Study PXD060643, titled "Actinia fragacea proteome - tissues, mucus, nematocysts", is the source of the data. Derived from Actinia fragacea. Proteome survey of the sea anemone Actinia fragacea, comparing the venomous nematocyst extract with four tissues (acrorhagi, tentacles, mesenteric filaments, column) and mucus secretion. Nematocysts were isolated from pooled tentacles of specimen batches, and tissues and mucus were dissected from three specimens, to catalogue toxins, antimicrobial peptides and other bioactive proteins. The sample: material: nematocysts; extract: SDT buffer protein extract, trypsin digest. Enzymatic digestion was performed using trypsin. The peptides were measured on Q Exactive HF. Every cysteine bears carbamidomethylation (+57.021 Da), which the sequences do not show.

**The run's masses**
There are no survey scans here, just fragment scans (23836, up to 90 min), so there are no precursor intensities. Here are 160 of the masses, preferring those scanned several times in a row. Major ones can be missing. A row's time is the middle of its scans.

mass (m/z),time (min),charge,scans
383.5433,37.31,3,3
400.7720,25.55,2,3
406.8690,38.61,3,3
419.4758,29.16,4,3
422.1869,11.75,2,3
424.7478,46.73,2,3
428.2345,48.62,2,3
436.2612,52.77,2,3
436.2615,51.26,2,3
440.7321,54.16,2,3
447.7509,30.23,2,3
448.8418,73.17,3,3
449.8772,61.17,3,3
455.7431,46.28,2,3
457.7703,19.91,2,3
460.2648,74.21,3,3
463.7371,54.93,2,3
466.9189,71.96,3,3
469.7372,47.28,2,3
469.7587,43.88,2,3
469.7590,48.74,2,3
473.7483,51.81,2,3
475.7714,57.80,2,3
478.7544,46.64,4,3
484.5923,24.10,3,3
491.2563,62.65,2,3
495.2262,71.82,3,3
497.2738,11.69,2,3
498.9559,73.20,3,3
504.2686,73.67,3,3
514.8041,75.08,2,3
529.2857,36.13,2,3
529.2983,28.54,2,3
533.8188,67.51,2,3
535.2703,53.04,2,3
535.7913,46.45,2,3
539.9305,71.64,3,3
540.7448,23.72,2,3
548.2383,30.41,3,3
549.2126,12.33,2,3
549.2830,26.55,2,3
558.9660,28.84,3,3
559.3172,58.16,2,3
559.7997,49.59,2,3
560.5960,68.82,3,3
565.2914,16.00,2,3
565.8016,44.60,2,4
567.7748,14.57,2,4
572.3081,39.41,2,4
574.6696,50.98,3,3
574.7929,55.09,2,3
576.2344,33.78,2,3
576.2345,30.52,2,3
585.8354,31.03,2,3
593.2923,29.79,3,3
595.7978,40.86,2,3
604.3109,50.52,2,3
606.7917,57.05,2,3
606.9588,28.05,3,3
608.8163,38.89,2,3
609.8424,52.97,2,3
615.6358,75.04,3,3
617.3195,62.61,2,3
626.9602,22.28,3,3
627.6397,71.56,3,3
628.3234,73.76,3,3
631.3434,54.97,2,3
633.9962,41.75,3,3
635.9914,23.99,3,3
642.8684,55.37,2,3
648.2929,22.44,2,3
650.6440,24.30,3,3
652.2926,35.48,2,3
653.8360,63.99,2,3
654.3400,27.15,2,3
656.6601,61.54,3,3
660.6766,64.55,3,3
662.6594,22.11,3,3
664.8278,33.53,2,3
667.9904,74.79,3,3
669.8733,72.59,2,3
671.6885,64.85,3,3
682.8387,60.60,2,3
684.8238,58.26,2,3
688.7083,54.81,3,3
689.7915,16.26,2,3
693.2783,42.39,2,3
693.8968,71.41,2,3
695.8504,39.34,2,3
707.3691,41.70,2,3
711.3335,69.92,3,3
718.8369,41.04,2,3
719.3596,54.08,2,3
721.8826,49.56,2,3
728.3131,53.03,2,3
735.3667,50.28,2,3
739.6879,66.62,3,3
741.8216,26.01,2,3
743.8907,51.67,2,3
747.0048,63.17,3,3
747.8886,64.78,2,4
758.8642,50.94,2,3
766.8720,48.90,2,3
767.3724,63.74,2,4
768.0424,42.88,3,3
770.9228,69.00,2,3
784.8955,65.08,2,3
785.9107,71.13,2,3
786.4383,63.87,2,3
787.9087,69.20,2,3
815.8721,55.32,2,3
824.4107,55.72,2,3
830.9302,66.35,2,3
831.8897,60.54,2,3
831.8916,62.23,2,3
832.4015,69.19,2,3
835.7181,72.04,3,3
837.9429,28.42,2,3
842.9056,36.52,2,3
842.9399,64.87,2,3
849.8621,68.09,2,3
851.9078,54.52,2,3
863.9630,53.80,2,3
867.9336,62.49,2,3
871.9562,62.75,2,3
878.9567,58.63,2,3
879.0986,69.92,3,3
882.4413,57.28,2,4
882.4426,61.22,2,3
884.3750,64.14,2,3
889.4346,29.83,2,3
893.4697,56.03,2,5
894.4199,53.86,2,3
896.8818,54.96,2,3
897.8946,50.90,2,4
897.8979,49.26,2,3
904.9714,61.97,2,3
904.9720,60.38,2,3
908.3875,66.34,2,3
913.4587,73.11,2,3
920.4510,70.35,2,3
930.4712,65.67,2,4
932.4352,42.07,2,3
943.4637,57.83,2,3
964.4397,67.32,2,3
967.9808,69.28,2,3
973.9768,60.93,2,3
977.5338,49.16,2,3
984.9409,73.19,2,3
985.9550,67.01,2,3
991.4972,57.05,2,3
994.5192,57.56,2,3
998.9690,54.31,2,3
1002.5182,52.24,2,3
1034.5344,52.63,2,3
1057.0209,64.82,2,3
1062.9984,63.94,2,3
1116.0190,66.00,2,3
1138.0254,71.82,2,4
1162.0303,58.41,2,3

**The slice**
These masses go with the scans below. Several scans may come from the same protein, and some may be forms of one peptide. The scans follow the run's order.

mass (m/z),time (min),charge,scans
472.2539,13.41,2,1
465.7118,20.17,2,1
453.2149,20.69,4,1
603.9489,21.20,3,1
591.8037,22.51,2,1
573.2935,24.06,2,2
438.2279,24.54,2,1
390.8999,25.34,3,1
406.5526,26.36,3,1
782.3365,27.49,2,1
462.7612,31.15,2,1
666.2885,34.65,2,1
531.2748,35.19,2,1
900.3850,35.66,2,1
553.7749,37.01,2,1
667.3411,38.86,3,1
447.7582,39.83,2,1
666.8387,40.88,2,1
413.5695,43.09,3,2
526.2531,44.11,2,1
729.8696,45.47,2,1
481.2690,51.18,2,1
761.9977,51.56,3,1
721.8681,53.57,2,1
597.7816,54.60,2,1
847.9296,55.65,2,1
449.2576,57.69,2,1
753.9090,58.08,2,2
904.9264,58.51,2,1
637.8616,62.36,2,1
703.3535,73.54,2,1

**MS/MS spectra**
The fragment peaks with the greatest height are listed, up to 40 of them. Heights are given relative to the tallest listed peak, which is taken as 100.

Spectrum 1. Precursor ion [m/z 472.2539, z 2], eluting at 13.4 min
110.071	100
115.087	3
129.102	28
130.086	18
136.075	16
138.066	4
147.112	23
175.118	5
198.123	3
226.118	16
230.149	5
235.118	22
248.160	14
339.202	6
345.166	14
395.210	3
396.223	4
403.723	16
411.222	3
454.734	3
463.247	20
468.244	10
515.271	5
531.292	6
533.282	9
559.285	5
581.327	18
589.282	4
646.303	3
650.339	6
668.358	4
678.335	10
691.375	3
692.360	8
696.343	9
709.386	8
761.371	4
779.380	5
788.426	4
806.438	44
Fragment matches:
y1 +K: 147.112
y2 +T: 248.160
y3 +Y: 411.222
y4 +G: 468.244
y5 +L: 581.327
y6 +Q: 709.386
y7 +P: 806.438
y7++: 403.723
b2 +HP: 235.118
b5 +QLG: 533.282
b6 +Y: 696.343
y1-H2O: 129.102
y1-NH3: 130.086
y2-H2O: 230.149
y6-H2O: 691.375
y6-NH3: 692.360
y7-H2O: 788.426
y7-NH3++: 395.210
b3-H2O: 345.166
b5-H2O: 515.271
b6-H2O: 678.335
b7-H2O: 779.380
parent-H2O++: 463.247
int PQ-CO: 198.123
int PQ: 226.118
int PQL: 339.202
int PQLG: 396.223
int PQLGY: 559.285
imm. H: 110.071
imm. Y: 136.075
Interpretation: HPQLGYTK (confident, 99%)

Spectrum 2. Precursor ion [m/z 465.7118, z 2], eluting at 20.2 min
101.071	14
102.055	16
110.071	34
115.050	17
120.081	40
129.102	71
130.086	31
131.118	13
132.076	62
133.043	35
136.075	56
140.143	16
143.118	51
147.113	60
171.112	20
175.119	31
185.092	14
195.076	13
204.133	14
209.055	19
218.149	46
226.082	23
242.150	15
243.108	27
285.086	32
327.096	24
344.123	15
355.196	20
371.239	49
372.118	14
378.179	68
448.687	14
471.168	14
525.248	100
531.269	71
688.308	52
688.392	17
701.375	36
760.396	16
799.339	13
Fragment matches:
y1 +K: 147.113
y2 +A: 218.149
y3 +C: 378.179
y4 +F: 525.248
y5 +Y: 688.308
b2 +NQ: 243.108
y1-H2O: 129.102
y1-NH3: 130.086
y6-NH3: 799.339
b2-NH3: 226.082
int YFC: 471.168
imm. Q: 101.071
imm. F: 120.081
imm. C(cam): 133.043
imm. Y: 136.075
Interpretation: NQYFCAK (confident, 99%)

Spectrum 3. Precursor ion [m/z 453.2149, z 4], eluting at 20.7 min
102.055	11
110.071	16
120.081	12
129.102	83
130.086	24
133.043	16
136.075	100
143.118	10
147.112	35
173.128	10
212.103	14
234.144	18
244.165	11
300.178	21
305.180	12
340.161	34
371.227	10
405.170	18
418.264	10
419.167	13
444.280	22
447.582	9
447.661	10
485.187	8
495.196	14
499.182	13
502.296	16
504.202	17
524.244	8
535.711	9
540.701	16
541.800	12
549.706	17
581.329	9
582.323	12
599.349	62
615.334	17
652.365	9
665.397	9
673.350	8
Fragment matches:
y1 +K: 147.112
y4 +NQI: 502.296
y5 +P: 599.349
y5++: 300.178
b7++: 419.167
b8++ +C: 499.182
b9++ +T: 549.706
y1-H2O: 129.102
y1-NH3: 130.086
y3-NH3: 371.227
y5-NH3: 582.323
b9-H2O++: 540.701
a2: 173.128
int PNQ: 340.161
imm. H: 110.071
imm. C(cam): 133.043
Interpretation: LSCHDSHCTLPNQIK (fairly confident, 90%)

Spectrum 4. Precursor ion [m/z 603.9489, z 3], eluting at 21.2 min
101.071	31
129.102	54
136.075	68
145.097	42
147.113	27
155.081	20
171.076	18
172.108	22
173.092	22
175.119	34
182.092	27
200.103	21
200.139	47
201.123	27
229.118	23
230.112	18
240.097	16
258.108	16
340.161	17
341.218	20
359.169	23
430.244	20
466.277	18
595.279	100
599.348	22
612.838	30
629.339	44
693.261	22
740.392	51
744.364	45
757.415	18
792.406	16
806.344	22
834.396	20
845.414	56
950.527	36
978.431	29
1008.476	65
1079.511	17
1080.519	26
Fragment matches:
y1 +K: 147.113
y5: 599.348
b2 +LS: 201.123
y1-H2O: 129.102
imm. Q: 101.071
Interpretation: LSCHDSHCTLPNQIK (tentative, 60%) or something unlisted (tentative, 40%)

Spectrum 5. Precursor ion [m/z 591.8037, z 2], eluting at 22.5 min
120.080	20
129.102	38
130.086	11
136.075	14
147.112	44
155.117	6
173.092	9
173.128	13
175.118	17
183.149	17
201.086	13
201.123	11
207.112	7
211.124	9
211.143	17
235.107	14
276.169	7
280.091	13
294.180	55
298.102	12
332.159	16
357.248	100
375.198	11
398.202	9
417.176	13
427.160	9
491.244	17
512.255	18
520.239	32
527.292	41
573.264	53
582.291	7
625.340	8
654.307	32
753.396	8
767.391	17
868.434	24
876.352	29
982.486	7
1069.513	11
Fragment matches:
y1 +K: 147.112
y4 +SQE: 491.244
y5 +Y: 654.307
y6 +I: 767.391
y7 +T: 868.434
y8 +N: 982.486
y9 +S: 1069.513
b2 +LS: 201.123
y1-H2O: 129.102
y1-NH3: 130.086
y6-H2O++: 375.198
b4-H2O: 398.202
a2: 173.128
imm. Y: 136.075
Interpretation: LSNTIYSQEK (confident, 99%)

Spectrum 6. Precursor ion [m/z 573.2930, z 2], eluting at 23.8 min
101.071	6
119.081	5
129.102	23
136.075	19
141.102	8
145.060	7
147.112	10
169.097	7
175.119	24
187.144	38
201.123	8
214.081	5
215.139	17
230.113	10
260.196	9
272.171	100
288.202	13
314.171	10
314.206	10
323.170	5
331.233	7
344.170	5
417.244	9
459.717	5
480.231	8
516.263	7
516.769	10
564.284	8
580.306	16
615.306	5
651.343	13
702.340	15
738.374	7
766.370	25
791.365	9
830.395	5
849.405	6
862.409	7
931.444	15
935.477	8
Fragment matches:
y1 +R: 175.119
y2 +P: 272.171
y5 +VED: 615.306
y6 +S: 702.340
y7 +Q: 830.395
y8 +T: 931.444
b2 +TL: 215.139
a2: 187.144
parent-H2O++: 564.284
int TQ: 230.113
imm. Q: 101.071
Interpretation: TLTQSVEDPR (confident, 99%)

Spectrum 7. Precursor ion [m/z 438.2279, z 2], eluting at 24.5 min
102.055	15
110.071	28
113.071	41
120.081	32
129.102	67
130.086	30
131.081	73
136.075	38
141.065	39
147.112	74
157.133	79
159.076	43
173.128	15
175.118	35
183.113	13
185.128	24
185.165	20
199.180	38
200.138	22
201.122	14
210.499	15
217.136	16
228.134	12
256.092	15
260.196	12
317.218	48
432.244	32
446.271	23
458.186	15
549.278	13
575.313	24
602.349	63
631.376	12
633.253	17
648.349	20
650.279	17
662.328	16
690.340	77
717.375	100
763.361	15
Fragment matches:
y1 +K: 147.112
y2 +I: 260.196
y3 +G: 317.218
y4 +D: 432.244
y6 +GL: 602.349
y7 +D: 717.375
b2 +GT: 159.076
y1-H2O: 129.102
y1-NH3: 130.086
b2-H2O: 141.065
b3-H2O: 256.092
a2: 131.081
Interpretation: GTDGLDGIK (confident, 99%)

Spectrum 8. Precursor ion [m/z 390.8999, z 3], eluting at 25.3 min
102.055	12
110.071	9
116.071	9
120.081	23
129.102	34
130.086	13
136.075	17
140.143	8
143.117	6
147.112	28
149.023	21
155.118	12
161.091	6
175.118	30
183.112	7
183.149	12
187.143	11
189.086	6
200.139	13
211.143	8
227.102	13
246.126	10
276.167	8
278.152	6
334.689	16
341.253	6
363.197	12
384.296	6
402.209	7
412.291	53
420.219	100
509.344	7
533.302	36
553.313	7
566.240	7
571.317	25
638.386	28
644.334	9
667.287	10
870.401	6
Fragment matches:
y1 +R: 175.118
y2 +T: 276.167
y3 +S: 363.197
y4 +G: 420.219
y5 +L: 533.302
b3 +K[+14.0157]VV: 341.253
b4 +A: 412.291
b5 +P: 509.344
b6 +E: 638.386
y4-H2O: 402.209
y6-H2O: 644.334
a4: 384.296
int ST-CO: 161.091
int ST: 189.086
int PE: 227.102
imm. E: 102.055
Interpretation: K[+14.0157]VVAPELGSTR (leaning, 65%) or something unlisted (doubtful, 35%)

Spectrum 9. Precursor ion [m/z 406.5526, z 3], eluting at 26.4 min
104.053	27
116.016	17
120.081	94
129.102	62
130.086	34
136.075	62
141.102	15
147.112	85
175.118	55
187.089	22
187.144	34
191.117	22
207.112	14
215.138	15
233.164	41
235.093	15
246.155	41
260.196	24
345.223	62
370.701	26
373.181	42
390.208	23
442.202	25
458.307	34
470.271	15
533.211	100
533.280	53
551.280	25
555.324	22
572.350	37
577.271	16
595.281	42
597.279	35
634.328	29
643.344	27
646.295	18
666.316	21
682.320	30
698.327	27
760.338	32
Fragment matches:
y1 +R: 175.118
y2 +A: 246.155
y3 +V: 345.223
y4 +I: 458.307
y5 +N: 572.350
b3 +RTD: 373.181
b4 +C: 533.211
b5 +L: 646.295
b6 +N: 760.338
y5-NH3: 555.324
Interpretation: RTDCLNIVAR (confident, 99%)

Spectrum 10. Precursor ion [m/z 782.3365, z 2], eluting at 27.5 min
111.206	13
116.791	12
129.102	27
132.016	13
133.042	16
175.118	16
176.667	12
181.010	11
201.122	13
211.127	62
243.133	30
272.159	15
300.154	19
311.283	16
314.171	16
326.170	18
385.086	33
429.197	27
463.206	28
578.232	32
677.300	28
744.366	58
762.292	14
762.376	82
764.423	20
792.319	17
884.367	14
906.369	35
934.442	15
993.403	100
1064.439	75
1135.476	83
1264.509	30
Fragment matches:
y1 +R: 175.118
y3 +CQ: 463.206
y4 +D: 578.232
y5 +V: 677.300
y6 +D: 792.319
y7 +N: 906.369
y8 +S: 993.403
y9 +A: 1064.439
y10 +A: 1135.476
y11 +E: 1264.509
b3 +ADL: 300.154
b4 +E: 429.197
a3: 272.159
int LE: 243.133
int LEA: 314.171
imm. C(cam): 133.042
Interpretation: ADLEAASNDVDCQR (confident, 99%)

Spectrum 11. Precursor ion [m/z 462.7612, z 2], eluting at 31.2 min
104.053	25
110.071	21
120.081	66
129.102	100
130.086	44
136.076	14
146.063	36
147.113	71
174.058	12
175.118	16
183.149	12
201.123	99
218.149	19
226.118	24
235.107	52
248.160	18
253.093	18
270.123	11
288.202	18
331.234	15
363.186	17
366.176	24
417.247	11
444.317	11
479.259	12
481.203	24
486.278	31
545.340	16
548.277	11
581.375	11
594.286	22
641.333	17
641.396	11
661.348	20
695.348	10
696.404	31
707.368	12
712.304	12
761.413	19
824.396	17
Fragment matches:
y1 +K: 147.113
y2 +A: 218.149
y3 +L: 331.234
y4 +I: 444.317
y5 +H: 581.375
y6 +D: 696.404
b4: 481.203
b5 +I: 594.286
b6 +L: 707.368
y1-H2O: 129.102
y1-NH3: 130.086
a2: 201.123
int IDH: 366.176
int IDHI: 479.259
imm. H: 110.071
Interpretation: DIDHILAK (confident, 99%)

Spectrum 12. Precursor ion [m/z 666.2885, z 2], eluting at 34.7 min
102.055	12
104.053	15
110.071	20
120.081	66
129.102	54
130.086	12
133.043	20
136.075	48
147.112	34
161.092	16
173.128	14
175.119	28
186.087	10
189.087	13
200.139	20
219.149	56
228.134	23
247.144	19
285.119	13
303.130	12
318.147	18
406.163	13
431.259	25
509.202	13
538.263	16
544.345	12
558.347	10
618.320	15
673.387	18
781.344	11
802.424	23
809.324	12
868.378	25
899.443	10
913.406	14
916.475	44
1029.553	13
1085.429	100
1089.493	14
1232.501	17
Fragment matches:
y1 +R: 175.119
y4 +SFE: 538.263
y6 +NE: 781.344
y7 +S: 868.378
y9 +GC: 1085.429
y10 +F: 1232.501
b2 +VF: 247.144
a2: 219.149
imm. E: 102.055
imm. F: 120.081
imm. C(cam): 133.043
Interpretation: VFGCSNESFER (confident, 99%)
Likely co-fragmented peptide: TSNLNEELGQVK (2+), giving y1 147.112, b2 189.087, b3 303.130, y4 431.259, y5 544.345, y6 673.387, y7 802.424, y8 916.475, y9 1029.553

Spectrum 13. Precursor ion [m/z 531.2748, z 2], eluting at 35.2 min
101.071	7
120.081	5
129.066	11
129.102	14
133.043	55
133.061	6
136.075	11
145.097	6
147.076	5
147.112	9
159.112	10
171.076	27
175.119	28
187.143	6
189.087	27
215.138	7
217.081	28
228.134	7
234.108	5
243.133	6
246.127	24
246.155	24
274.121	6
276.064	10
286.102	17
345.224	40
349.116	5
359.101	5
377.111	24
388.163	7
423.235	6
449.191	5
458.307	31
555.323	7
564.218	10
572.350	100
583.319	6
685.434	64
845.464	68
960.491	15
Compared with scan 9, this peptide measures about 156.10 Da lighter. Recurring here: scan 9's y1, y2, y3, y4 and y5. Shifted by that mass: that scan's b3 to 217.081 (b2 here), b4 to 377.111 (b3 here).
Fragment matches:
y1 +R: 175.119
y2 +A: 246.155
y3 +V: 345.224
y4 +I: 458.307
y5 +N: 572.350
y6 +L: 685.434
y7 +C: 845.464
y7++: 423.235
y8 +D: 960.491
b2 +TD: 217.081
b3 +C: 377.111
y5-NH3: 555.323
b3-H2O: 359.101
a2: 189.087
a3: 349.116
int LN: 228.134
int CL-CO: 246.127
int CL: 274.121
int DC: 276.064
int CLN: 388.163
imm. C(cam): 133.043
Interpretation: TDCLNIVAR (confident, 99%)

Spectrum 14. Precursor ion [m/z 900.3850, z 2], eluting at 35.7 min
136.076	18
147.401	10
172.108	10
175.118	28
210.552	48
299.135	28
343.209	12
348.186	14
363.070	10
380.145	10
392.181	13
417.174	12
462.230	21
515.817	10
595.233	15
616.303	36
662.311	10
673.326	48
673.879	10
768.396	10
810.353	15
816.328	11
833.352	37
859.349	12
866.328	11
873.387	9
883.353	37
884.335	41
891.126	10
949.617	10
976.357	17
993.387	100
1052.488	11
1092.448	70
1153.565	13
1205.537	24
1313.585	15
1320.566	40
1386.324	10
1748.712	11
Fragment matches:
y4: 348.186
y5 +N: 462.230
y7 +PG: 616.303
y8 +G: 673.326
y9 +C: 833.352
y9++: 417.174
y10 +C: 993.387
y11 +V: 1092.448
y12 +L: 1205.537
y13 +D: 1320.566
b6: 595.233
y9-NH3: 816.328
y10-NH3: 976.357
b4-H2O: 299.135
int TYD: 380.145
int YDL: 392.181
imm. Y: 136.076
Interpretation: AGSTYDLVCCGPGNGGSK (confident, 99%)

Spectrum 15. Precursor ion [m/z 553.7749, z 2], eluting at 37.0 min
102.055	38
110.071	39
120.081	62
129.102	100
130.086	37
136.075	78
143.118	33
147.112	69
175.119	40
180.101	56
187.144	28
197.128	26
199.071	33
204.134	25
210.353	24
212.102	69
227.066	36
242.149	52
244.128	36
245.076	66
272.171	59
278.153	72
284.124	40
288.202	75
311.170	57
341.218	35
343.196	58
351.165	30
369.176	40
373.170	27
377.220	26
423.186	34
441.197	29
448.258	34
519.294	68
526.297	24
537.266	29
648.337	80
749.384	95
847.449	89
Fragment matches:
y1 +K: 147.112
y2 +M: 278.153
y3 +V: 377.220
y4 +A: 448.258
y5 +A: 519.294
y6 +E: 648.337
y7 +T: 749.384
b2 +ED: 245.076
y1-H2O: 129.102
y1-NH3: 130.086
b2-H2O: 227.066
b4-H2O: 441.197
a1: 102.055
int AAV: 242.149
int TEAA: 373.170
Interpretation: EDLTEAAVMK (confident, 99%)

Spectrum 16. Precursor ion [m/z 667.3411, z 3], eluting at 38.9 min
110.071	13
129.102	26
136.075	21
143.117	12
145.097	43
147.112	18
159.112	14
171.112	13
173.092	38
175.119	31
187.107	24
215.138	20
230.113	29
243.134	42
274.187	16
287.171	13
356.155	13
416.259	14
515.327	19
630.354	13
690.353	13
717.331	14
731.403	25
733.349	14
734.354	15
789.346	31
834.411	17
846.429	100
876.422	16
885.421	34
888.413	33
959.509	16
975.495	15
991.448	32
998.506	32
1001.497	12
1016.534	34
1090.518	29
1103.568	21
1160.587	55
Fragment matches:
y1 +R: 175.119
y2 +V: 274.187
y7: 789.346
y8 +V: 888.413
y9 +I: 1001.497
b7: 717.331
b9 +PA: 885.421
b10 +I: 998.506
Interpretation: RPMSSSAPAIIVDNNGDVR at M+1 (fairly confident, 90%)

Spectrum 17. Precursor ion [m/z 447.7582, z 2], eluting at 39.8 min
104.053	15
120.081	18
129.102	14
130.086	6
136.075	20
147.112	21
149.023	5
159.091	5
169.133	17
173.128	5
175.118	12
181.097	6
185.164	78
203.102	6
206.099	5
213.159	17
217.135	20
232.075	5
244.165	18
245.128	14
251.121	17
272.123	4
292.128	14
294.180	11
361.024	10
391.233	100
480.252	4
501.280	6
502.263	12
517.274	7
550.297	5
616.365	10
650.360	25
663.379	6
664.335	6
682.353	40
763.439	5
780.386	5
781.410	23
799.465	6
Fragment matches:
y1 +K: 147.112
y2 +F: 294.180
y3 +P: 391.233
y5 +YQ: 682.353
b2 +LV: 213.159
y1-H2O: 129.102
y1-NH3: 130.086
y4-H2O: 501.280
y4-NH3: 502.263
a2: 185.164
int PF-CO: 217.135
int PF: 245.128
int YQ: 292.128
imm. F: 120.081
imm. Y: 136.075
Interpretation: LVYQPFK (fairly confident, 90%)

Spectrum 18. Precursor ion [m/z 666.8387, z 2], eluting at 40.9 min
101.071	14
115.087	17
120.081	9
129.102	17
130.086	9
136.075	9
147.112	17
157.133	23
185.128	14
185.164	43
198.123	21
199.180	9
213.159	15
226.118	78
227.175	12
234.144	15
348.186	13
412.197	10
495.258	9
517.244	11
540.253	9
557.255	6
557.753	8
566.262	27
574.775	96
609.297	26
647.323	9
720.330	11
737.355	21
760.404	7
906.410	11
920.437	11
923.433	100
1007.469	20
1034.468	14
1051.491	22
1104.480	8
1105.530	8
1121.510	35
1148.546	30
Fragment matches:
y1 +K: 147.112
y2 +S: 234.144
y3 +N: 348.186
y4 +F: 495.258
y5 +N: 609.297
y6 +Q: 737.355
y7 +W: 923.433
y8 +Q: 1051.491
y9 +P: 1148.546
y9++: 574.775
b2 +IA: 185.128
y1-H2O: 129.102
y1-NH3: 130.086
y6-NH3: 720.330
y7-NH3: 906.410
y8-NH3: 1034.468
y8-H2O++: 517.244
y9-NH3++: 566.262
a2: 157.133
int PQ-CO: 198.123
int PQ: 226.118
int PQW: 412.197
int PQWQ: 540.253
imm. Q: 101.071
imm. F: 120.081
Interpretation: IAPQWQNFNSK (confident, 99%)

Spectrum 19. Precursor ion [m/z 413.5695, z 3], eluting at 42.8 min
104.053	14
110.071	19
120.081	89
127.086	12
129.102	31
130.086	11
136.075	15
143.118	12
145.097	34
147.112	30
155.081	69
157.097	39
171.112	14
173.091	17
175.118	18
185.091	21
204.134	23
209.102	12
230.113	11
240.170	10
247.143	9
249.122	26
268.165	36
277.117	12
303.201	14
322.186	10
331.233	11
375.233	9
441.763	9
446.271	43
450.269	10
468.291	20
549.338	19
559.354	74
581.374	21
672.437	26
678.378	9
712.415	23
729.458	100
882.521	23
Fragment matches:
y1 +K: 147.112
y3 +AL: 331.233
y4 +H: 468.291
y5 +L: 581.374
y6 +M: 712.415
y8 +GL: 882.521
y8++: 441.763
b2 +SP: 185.091
y1-H2O: 129.102
y1-NH3: 130.086
a2: 157.097
int TAG: 230.113
int LHA: 322.186
imm. M: 104.053
imm. H: 110.071
Interpretation: SPTAGLMLHALK (confident, 99%)

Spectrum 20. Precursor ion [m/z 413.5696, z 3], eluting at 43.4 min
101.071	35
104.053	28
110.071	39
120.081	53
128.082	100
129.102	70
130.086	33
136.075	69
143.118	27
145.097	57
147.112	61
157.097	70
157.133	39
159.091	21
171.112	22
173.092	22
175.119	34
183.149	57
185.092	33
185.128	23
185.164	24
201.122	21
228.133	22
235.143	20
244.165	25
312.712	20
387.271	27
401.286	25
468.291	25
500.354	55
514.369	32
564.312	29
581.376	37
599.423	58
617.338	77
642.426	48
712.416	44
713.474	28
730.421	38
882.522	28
Same precursor as scan 19. Recurring here: that scan's b2, y1, y4, y5, y6 and y8.
Fragment matches:
y1 +K: 147.112
y4 +HAL: 468.291
y5 +L: 581.376
y6 +M: 712.416
y8 +GL: 882.522
b2 +SP: 185.092
y1-H2O: 129.102
y1-NH3: 130.086
a2: 157.097
imm. M: 104.053
imm. H: 110.071
Interpretation: SPTAGLMLHALK (confident, 99%)

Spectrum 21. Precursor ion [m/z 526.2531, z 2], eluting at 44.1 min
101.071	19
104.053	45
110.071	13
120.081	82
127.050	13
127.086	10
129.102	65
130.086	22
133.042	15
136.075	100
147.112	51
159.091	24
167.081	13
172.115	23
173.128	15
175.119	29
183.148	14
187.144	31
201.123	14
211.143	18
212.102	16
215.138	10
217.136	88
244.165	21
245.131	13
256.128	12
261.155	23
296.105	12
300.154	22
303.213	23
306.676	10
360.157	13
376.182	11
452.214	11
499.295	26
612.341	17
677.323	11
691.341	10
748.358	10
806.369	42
Fragment matches:
y1 +K: 147.112
y2 +N: 261.155
y3 +D: 376.182
y6 +ALM: 691.341
y7 +D: 806.369
b2 +ML: 245.131
b3 +D: 360.157
y1-H2O: 129.102
y1-NH3: 130.086
a2: 217.136
int LDA: 300.154
imm. M: 104.053
Interpretation: MLDALMDNK at M+1 (confident, 99%)

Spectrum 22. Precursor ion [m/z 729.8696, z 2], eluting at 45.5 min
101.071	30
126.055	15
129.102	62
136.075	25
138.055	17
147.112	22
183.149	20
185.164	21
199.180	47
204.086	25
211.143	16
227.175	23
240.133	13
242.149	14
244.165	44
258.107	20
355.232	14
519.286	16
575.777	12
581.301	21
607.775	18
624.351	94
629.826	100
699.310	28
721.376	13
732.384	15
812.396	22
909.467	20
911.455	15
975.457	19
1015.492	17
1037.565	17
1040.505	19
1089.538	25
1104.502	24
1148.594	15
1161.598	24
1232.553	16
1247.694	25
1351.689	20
Fragment matches:
y1 +K: 147.112
y6: 699.310
y7 +I: 812.396
y8 +Y: 975.457
y9 +E: 1104.502
y10 +Q: 1232.553
b2 +IL: 227.175
b3 +Q: 355.232
y1-H2O: 129.102
y8-CH4SO: 911.455
y9-CH4SO: 1040.505
y10-H2O++: 607.775
a2: 199.180
imm. Q: 101.071
imm. Y: 136.075
Interpretation: ILQEYINAGYM[+15.9949]K (confident, 99%)

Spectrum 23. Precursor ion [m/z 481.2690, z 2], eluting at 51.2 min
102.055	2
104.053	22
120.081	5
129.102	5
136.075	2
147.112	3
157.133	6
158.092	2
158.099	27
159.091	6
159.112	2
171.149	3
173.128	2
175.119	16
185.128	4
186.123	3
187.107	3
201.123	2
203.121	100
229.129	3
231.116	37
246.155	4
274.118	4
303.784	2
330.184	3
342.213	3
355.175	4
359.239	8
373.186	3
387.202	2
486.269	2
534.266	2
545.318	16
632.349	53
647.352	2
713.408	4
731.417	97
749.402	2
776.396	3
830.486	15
Fragment matches:
y1 +R: 175.119
y2 +A: 246.155
y3 +I: 359.239
y4 +W: 545.318
y5 +S: 632.349
y6 +V: 731.417
y7 +V: 830.486
b2 +MV: 231.116
b3 +V: 330.184
y1-NH3: 158.092
y2-NH3: 229.129
y3-NH3: 342.213
y6-H2O: 713.408
a2: 203.121
int IA-CO: 157.133
int VS-CO: 159.112
int IA: 185.128
int VS: 187.107
int SW: 274.118
int VSW-H2O: 355.175
int VSW: 373.186
int SWI: 387.202
int VSWI: 486.269
imm. M: 104.053
imm. W: 159.091
Interpretation: MVVSWIAR (confident, 99%)

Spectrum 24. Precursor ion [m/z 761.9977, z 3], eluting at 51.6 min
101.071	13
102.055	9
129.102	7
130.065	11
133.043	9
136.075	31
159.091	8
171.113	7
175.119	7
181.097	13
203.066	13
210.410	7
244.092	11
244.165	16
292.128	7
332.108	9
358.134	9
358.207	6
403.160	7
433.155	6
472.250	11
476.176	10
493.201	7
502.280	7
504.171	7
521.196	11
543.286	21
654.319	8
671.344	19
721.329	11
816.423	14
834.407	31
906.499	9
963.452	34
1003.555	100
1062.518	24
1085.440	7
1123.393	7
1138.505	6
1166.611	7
Fragment matches:
y2 +PK: 244.165
y3 +N: 358.207
y4 +N: 472.250
y5 +A: 543.286
y6 +Q: 671.344
y7 +Y: 834.407
y8 +E: 963.452
y9 +V: 1062.518
b2 +SD: 203.066
b3 +E: 332.108
b4 +T: 433.155
b9: 1123.393
y1-H2O: 129.102
y6-NH3: 654.319
int YQ: 292.128
int TDW: 403.160
imm. Q: 101.071
imm. E: 102.055
imm. C(cam): 133.043
imm. Y: 136.075
imm. W: 159.091
Interpretation: SDETQTDWCVVEYQANNPK (confident, 99%)

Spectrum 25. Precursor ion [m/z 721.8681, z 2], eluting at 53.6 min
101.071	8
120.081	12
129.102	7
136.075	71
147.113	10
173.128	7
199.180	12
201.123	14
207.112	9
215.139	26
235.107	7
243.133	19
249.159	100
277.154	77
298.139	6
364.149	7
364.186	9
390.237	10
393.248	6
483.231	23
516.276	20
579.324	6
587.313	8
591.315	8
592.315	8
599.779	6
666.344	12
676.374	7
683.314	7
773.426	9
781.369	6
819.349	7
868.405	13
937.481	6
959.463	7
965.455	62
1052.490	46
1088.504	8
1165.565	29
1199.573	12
Fragment matches:
y1 +K: 147.113
y3 +FV: 393.248
y6 +GSE: 666.344
y7 +D: 781.369
y8 +S: 868.405
y9 +P: 965.455
y9++: 483.231
y10 +S: 1052.490
y11 +L: 1165.565
b2 +LY: 277.154
b3 +L: 390.237
y1-H2O: 129.102
y5-H2O: 591.315
a2: 249.159
int LS-CO: 173.128
int LS: 201.123
int SEF: 364.149
int YLS: 364.186
imm. F: 120.081
imm. Y: 136.075
y5-H2O M+1: 592.315
Interpretation: LYLSPSDGSEFVK at M+1 (fairly confident, 90%)

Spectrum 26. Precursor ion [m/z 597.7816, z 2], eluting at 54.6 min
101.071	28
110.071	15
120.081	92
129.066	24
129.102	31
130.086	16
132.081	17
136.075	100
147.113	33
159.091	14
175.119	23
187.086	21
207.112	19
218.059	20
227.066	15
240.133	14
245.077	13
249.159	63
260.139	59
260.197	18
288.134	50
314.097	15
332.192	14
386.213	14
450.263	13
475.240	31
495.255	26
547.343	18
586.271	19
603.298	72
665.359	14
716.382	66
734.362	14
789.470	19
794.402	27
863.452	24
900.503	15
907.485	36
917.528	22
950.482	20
Fragment matches:
y1 +R: 175.119
y3 +NW: 475.240
y4 +Q: 603.298
y5 +L: 716.382
y6 +F: 863.452
y7 +S: 950.482
b2 +ED: 245.077
y4-NH3: 586.271
b2-H2O: 227.066
b3-H2O: 314.097
imm. Q: 101.071
imm. F: 120.081
imm. W: 159.091
Interpretation: EDSFLQNWR (confident, 99%)

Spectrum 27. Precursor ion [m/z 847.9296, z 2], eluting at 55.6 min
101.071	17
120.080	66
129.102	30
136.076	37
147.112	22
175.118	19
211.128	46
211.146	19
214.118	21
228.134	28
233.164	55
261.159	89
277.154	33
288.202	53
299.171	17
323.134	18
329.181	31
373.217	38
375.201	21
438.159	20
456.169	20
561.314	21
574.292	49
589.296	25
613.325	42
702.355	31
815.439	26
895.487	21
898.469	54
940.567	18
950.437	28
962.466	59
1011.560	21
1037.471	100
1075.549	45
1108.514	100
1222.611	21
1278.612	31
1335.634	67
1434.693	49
Fragment matches:
y1 +R: 175.118
y2 +I: 288.202
y8: 950.437
y9 +S: 1037.471
y10 +A: 1108.514
y12 +GL: 1278.612
y13 +G: 1335.634
y14 +V: 1434.693
b2 +IF: 261.159
a2: 233.164
int VGG: 214.118
int GGL: 228.134
int GGLA: 299.171
int GLAS: 329.181
imm. F: 120.080
Interpretation: IFVGGLASTTTEDDIR (fairly confident, 90%)

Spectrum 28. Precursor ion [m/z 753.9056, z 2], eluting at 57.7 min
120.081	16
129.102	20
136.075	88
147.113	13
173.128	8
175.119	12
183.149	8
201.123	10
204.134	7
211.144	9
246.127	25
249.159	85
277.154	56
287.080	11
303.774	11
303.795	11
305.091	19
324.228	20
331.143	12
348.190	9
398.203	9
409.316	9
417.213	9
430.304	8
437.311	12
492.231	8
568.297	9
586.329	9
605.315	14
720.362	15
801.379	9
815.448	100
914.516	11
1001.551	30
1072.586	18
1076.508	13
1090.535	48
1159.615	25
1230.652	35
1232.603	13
Fragment matches:
y1 +K: 147.113
y4 +DET: 492.231
y5 +L: 605.315
y7 +PI: 815.448
y8 +V: 914.516
y9 +S: 1001.551
y10 +A: 1072.586
y11 +S: 1159.615
y12 +A: 1230.652
b2 +YL: 277.154
b3 +A: 348.190
y1-H2O: 129.102
b4-H2O: 417.213
a2: 249.159
int PI-CO: 183.149
int PI: 211.144
int PIL: 324.228
int PILDE: 568.297
imm. Y: 136.075
Interpretation: YLASASVPILDETK (confident, 99%)

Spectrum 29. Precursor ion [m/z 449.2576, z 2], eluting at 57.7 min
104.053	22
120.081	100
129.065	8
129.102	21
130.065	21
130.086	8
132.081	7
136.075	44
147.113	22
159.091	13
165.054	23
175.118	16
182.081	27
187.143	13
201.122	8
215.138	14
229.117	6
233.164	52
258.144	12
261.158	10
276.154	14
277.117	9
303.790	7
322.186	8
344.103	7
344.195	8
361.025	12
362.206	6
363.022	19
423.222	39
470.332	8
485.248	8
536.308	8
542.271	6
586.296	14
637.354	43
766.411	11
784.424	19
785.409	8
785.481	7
Fragment matches: nothing assigned
Interpretation: unassigned

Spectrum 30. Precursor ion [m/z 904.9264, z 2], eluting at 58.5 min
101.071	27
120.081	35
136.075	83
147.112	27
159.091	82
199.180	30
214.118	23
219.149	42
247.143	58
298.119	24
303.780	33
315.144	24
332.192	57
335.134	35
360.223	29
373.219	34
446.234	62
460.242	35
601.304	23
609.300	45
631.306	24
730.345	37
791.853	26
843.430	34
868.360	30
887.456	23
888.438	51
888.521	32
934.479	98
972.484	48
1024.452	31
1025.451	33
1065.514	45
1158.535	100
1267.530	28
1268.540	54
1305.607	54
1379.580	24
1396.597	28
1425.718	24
Fragment matches:
y3 +PTR: 373.219
y5 +NN: 601.304
y6 +E: 730.345
y7 +L: 843.430
y10 +GEE: 1158.535
y11 +F: 1305.607
b2 +VF: 247.143
a2: 219.149
imm. Q: 101.071
imm. F: 120.081
Interpretation: VFEQFGEELENNPTR (confident, 99%)

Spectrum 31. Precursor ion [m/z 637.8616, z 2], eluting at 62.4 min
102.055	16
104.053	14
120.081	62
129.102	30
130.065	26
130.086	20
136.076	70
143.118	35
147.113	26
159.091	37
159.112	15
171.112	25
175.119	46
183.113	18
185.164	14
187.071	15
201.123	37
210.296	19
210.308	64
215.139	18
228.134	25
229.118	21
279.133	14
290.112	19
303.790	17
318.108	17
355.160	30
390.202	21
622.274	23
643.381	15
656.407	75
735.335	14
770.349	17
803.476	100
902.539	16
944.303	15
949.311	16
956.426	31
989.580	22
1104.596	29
Fragment matches:
y1 +R: 175.119
y6: 656.407
y7 +F: 803.476
y8 +V: 902.539
y9 +S: 989.580
y10 +D: 1104.596
b2 +VA: 171.112
b4-H2O: 355.160
a2: 143.118
imm. F: 120.081
Interpretation: VADSVFPTIIGR (confident, 99%)

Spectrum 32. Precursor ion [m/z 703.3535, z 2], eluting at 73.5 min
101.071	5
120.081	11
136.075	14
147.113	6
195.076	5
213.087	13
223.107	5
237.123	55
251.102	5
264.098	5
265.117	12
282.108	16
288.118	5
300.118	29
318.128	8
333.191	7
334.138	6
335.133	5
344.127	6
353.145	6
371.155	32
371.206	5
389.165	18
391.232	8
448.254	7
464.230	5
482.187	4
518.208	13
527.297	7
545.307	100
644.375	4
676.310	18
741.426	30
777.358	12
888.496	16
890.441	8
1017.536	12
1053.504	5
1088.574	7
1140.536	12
Fragment matches:
y1 +K: 147.113
y3 +PF: 391.232
y4 +G: 448.254
y5 +P: 545.307
y6 +V: 644.375
y7 +P: 741.426
y8 +F: 888.496
y9 +E: 1017.536
y10 +A: 1088.574
b3 +[+42.0106]-STS: 318.128
b4 +A: 389.165
b5 +E: 518.208
b2-H2O: 213.087
b3-H2O: 300.118
b4-H2O: 371.155
int SAE: 288.118
imm. F: 120.081
Interpretation: [+42.0106]-STSAEFPVPGPFK (confident, 99%)
Likely co-fragmented peptide: TYSYLTPDMWK (2+), giving b2 265.117, y2 333.191, y3 464.230, y5 676.310, y6 777.358, y7 890.441, y8 1053.504, y9 1140.536

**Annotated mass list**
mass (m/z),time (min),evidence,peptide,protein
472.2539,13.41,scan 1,HPQLGYTK,Uncharacterized protein LOC116294664 isoform X1 (A0A6P8HZX9)
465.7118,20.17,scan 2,NQYFCAK,Uncharacterized protein LOC116298347 (A0A6P8I421)
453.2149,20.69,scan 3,LSCHDSHCTLPNQIK,Uncharacterized protein LOC116287609 (A0A6P8HCB1)
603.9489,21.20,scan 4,LSCHDSHCTLPNQIK (uncertain),"Uncharacterized protein LOC116287609 (A0A6P8HCB1), if the peptide is right"
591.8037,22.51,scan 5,LSNTIYSQEK,Sacsin-like (A0A6P8HAD1)
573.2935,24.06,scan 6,TLTQSVEDPR,Glutathione hydrolase 1 proenzyme-like (A0A6P8H4U7)
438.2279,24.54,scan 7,GTDGLDGIK,Coactosin-like protein (A0A6P8HQV9)
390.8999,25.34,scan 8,K[+14.0157]VVAPELGSTR (uncertain),"Uncharacterized protein LOC116294664 isoform X1 (A0A6P8HZX9), if the peptide is right"
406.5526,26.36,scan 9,RTDCLNIVAR,Uncharacterized protein LOC116294664 isoform X1 (A0A6P8HZX9)
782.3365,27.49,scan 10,ADLEAASNDVDCQR,a variant or close relative of Sacsin-like (A0A6P8HAD1)
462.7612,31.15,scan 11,DIDHILAK,Uncharacterized protein LOC116294664 isoform X1 (A0A6P8HZX9)
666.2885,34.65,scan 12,VFGCSNESFER,Sacsin-like (A0A6P8HAD1)
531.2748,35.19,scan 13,TDCLNIVAR,Uncharacterized protein LOC116294664 isoform X1 (A0A6P8HZX9)
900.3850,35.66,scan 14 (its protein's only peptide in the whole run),AGSTYDLVCCGPGNGGSK,Uncharacterized protein LOC116291402 (A0A6P8HP75) (rests on one peptide)
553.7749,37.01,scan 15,EDLTEAAVMK,Coactosin-like protein (A0A6P8HQV9)
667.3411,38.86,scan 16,RPMSSSAPAIIVDNNGDVR at M+1,Glutathione hydrolase 1 proenzyme-like (A0A6P8H4U7)
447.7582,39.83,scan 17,LVYQPFK,Uncharacterized protein LOC116294664 isoform X1 (A0A6P8HZX9)
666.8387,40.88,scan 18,IAPQWQNFNSK,Uncharacterized protein LOC116298347 (A0A6P8I421)
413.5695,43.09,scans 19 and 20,SPTAGLMLHALK,Uncharacterized protein LOC116294664 isoform X1 (A0A6P8HZX9)
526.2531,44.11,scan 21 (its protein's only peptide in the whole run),MLDALMDNK at M+1,Sec1 family domain-containing protein 1-like (A0A6P8HT79) (rests on one peptide)
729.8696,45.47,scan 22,ILQEYINAGYM[+15.9949]K,Uncharacterized protein LOC116294664 isoform X1 (A0A6P8HZX9)
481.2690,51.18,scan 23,MVVSWIAR,Uncharacterized protein LOC116294664 isoform X1 (A0A6P8HZX9)
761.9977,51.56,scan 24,SDETQTDWCVVEYQANNPK,Coactosin-like protein (A0A6P8HQV9)
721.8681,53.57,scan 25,LYLSPSDGSEFVK at M+1,-
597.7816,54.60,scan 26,EDSFLQNWR,Uncharacterized protein LOC116294664 isoform X1 (A0A6P8HZX9)
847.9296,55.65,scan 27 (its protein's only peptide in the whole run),IFVGGLASTTTEDDIR,Heterogeneous nuclear ribonucleoprotein A1-like 2 isoform X1 (A0A6P8IQS4) (rests on one peptide)
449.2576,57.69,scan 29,not assigned,-
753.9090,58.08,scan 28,YLASASVPILDETK,Sacsin-like (A0A6P8HAD1)
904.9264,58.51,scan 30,VFEQFGEELENNPTR,Uncharacterized protein LOC116294664 isoform X1 (A0A6P8HZX9)
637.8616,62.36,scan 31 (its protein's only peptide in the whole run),VADSVFPTIIGR,Rho family-interacting cell polarization regulator 1-like isoform X1 (A0A6P8IQ59) (rests on one peptide)
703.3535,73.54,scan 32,[+42.0106]-STSAEFPVPGPFK,Coactosin-like protein (A0A6P8HQV9)

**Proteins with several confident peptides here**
- Scans 1, 9, 11, 13, 17, 19, 20, 22, 23, 26 and 30: 10 peptides of Uncharacterized protein LOC116294664 isoform X1 (LOC116294664, A0A6P8HZX9, Actinia tenebrosa). These scans cover residues 163-169, 213-220, 391-402, 444-458, 521-529, 557-568, 588-597 and 605-620 of its 626 residues. Scan 8 may belong here too.
- Scans 2 and 18: 2 peptides of Uncharacterized protein LOC116298347 (LOC116298347, A0A6P8I421, Actinia tenebrosa). These scans cover residues 158-164 and 188-198 of its 334 residues.
- Scans 5, 10, 12 and 28: 4 peptides of Sacsin-like (LOC116289360, A0A6P8HAD1, Actinia tenebrosa) or of its close relatives.
- Scans 6 and 16: 2 peptides of Glutathione hydrolase 1 proenzyme-like (LOC116287880, A0A6P8H4U7, Actinia tenebrosa). These scans cover residues 491-509 and 537-546 of its 613 residues.
- Scans 7, 15, 24 and 32: 4 peptides of Coactosin-like protein (LOC116291949, A0A6P8HQV9, Actinia tenebrosa). These scans cover residues 2-14, 125-134, 199-217 and 226-234 of its 326 residues.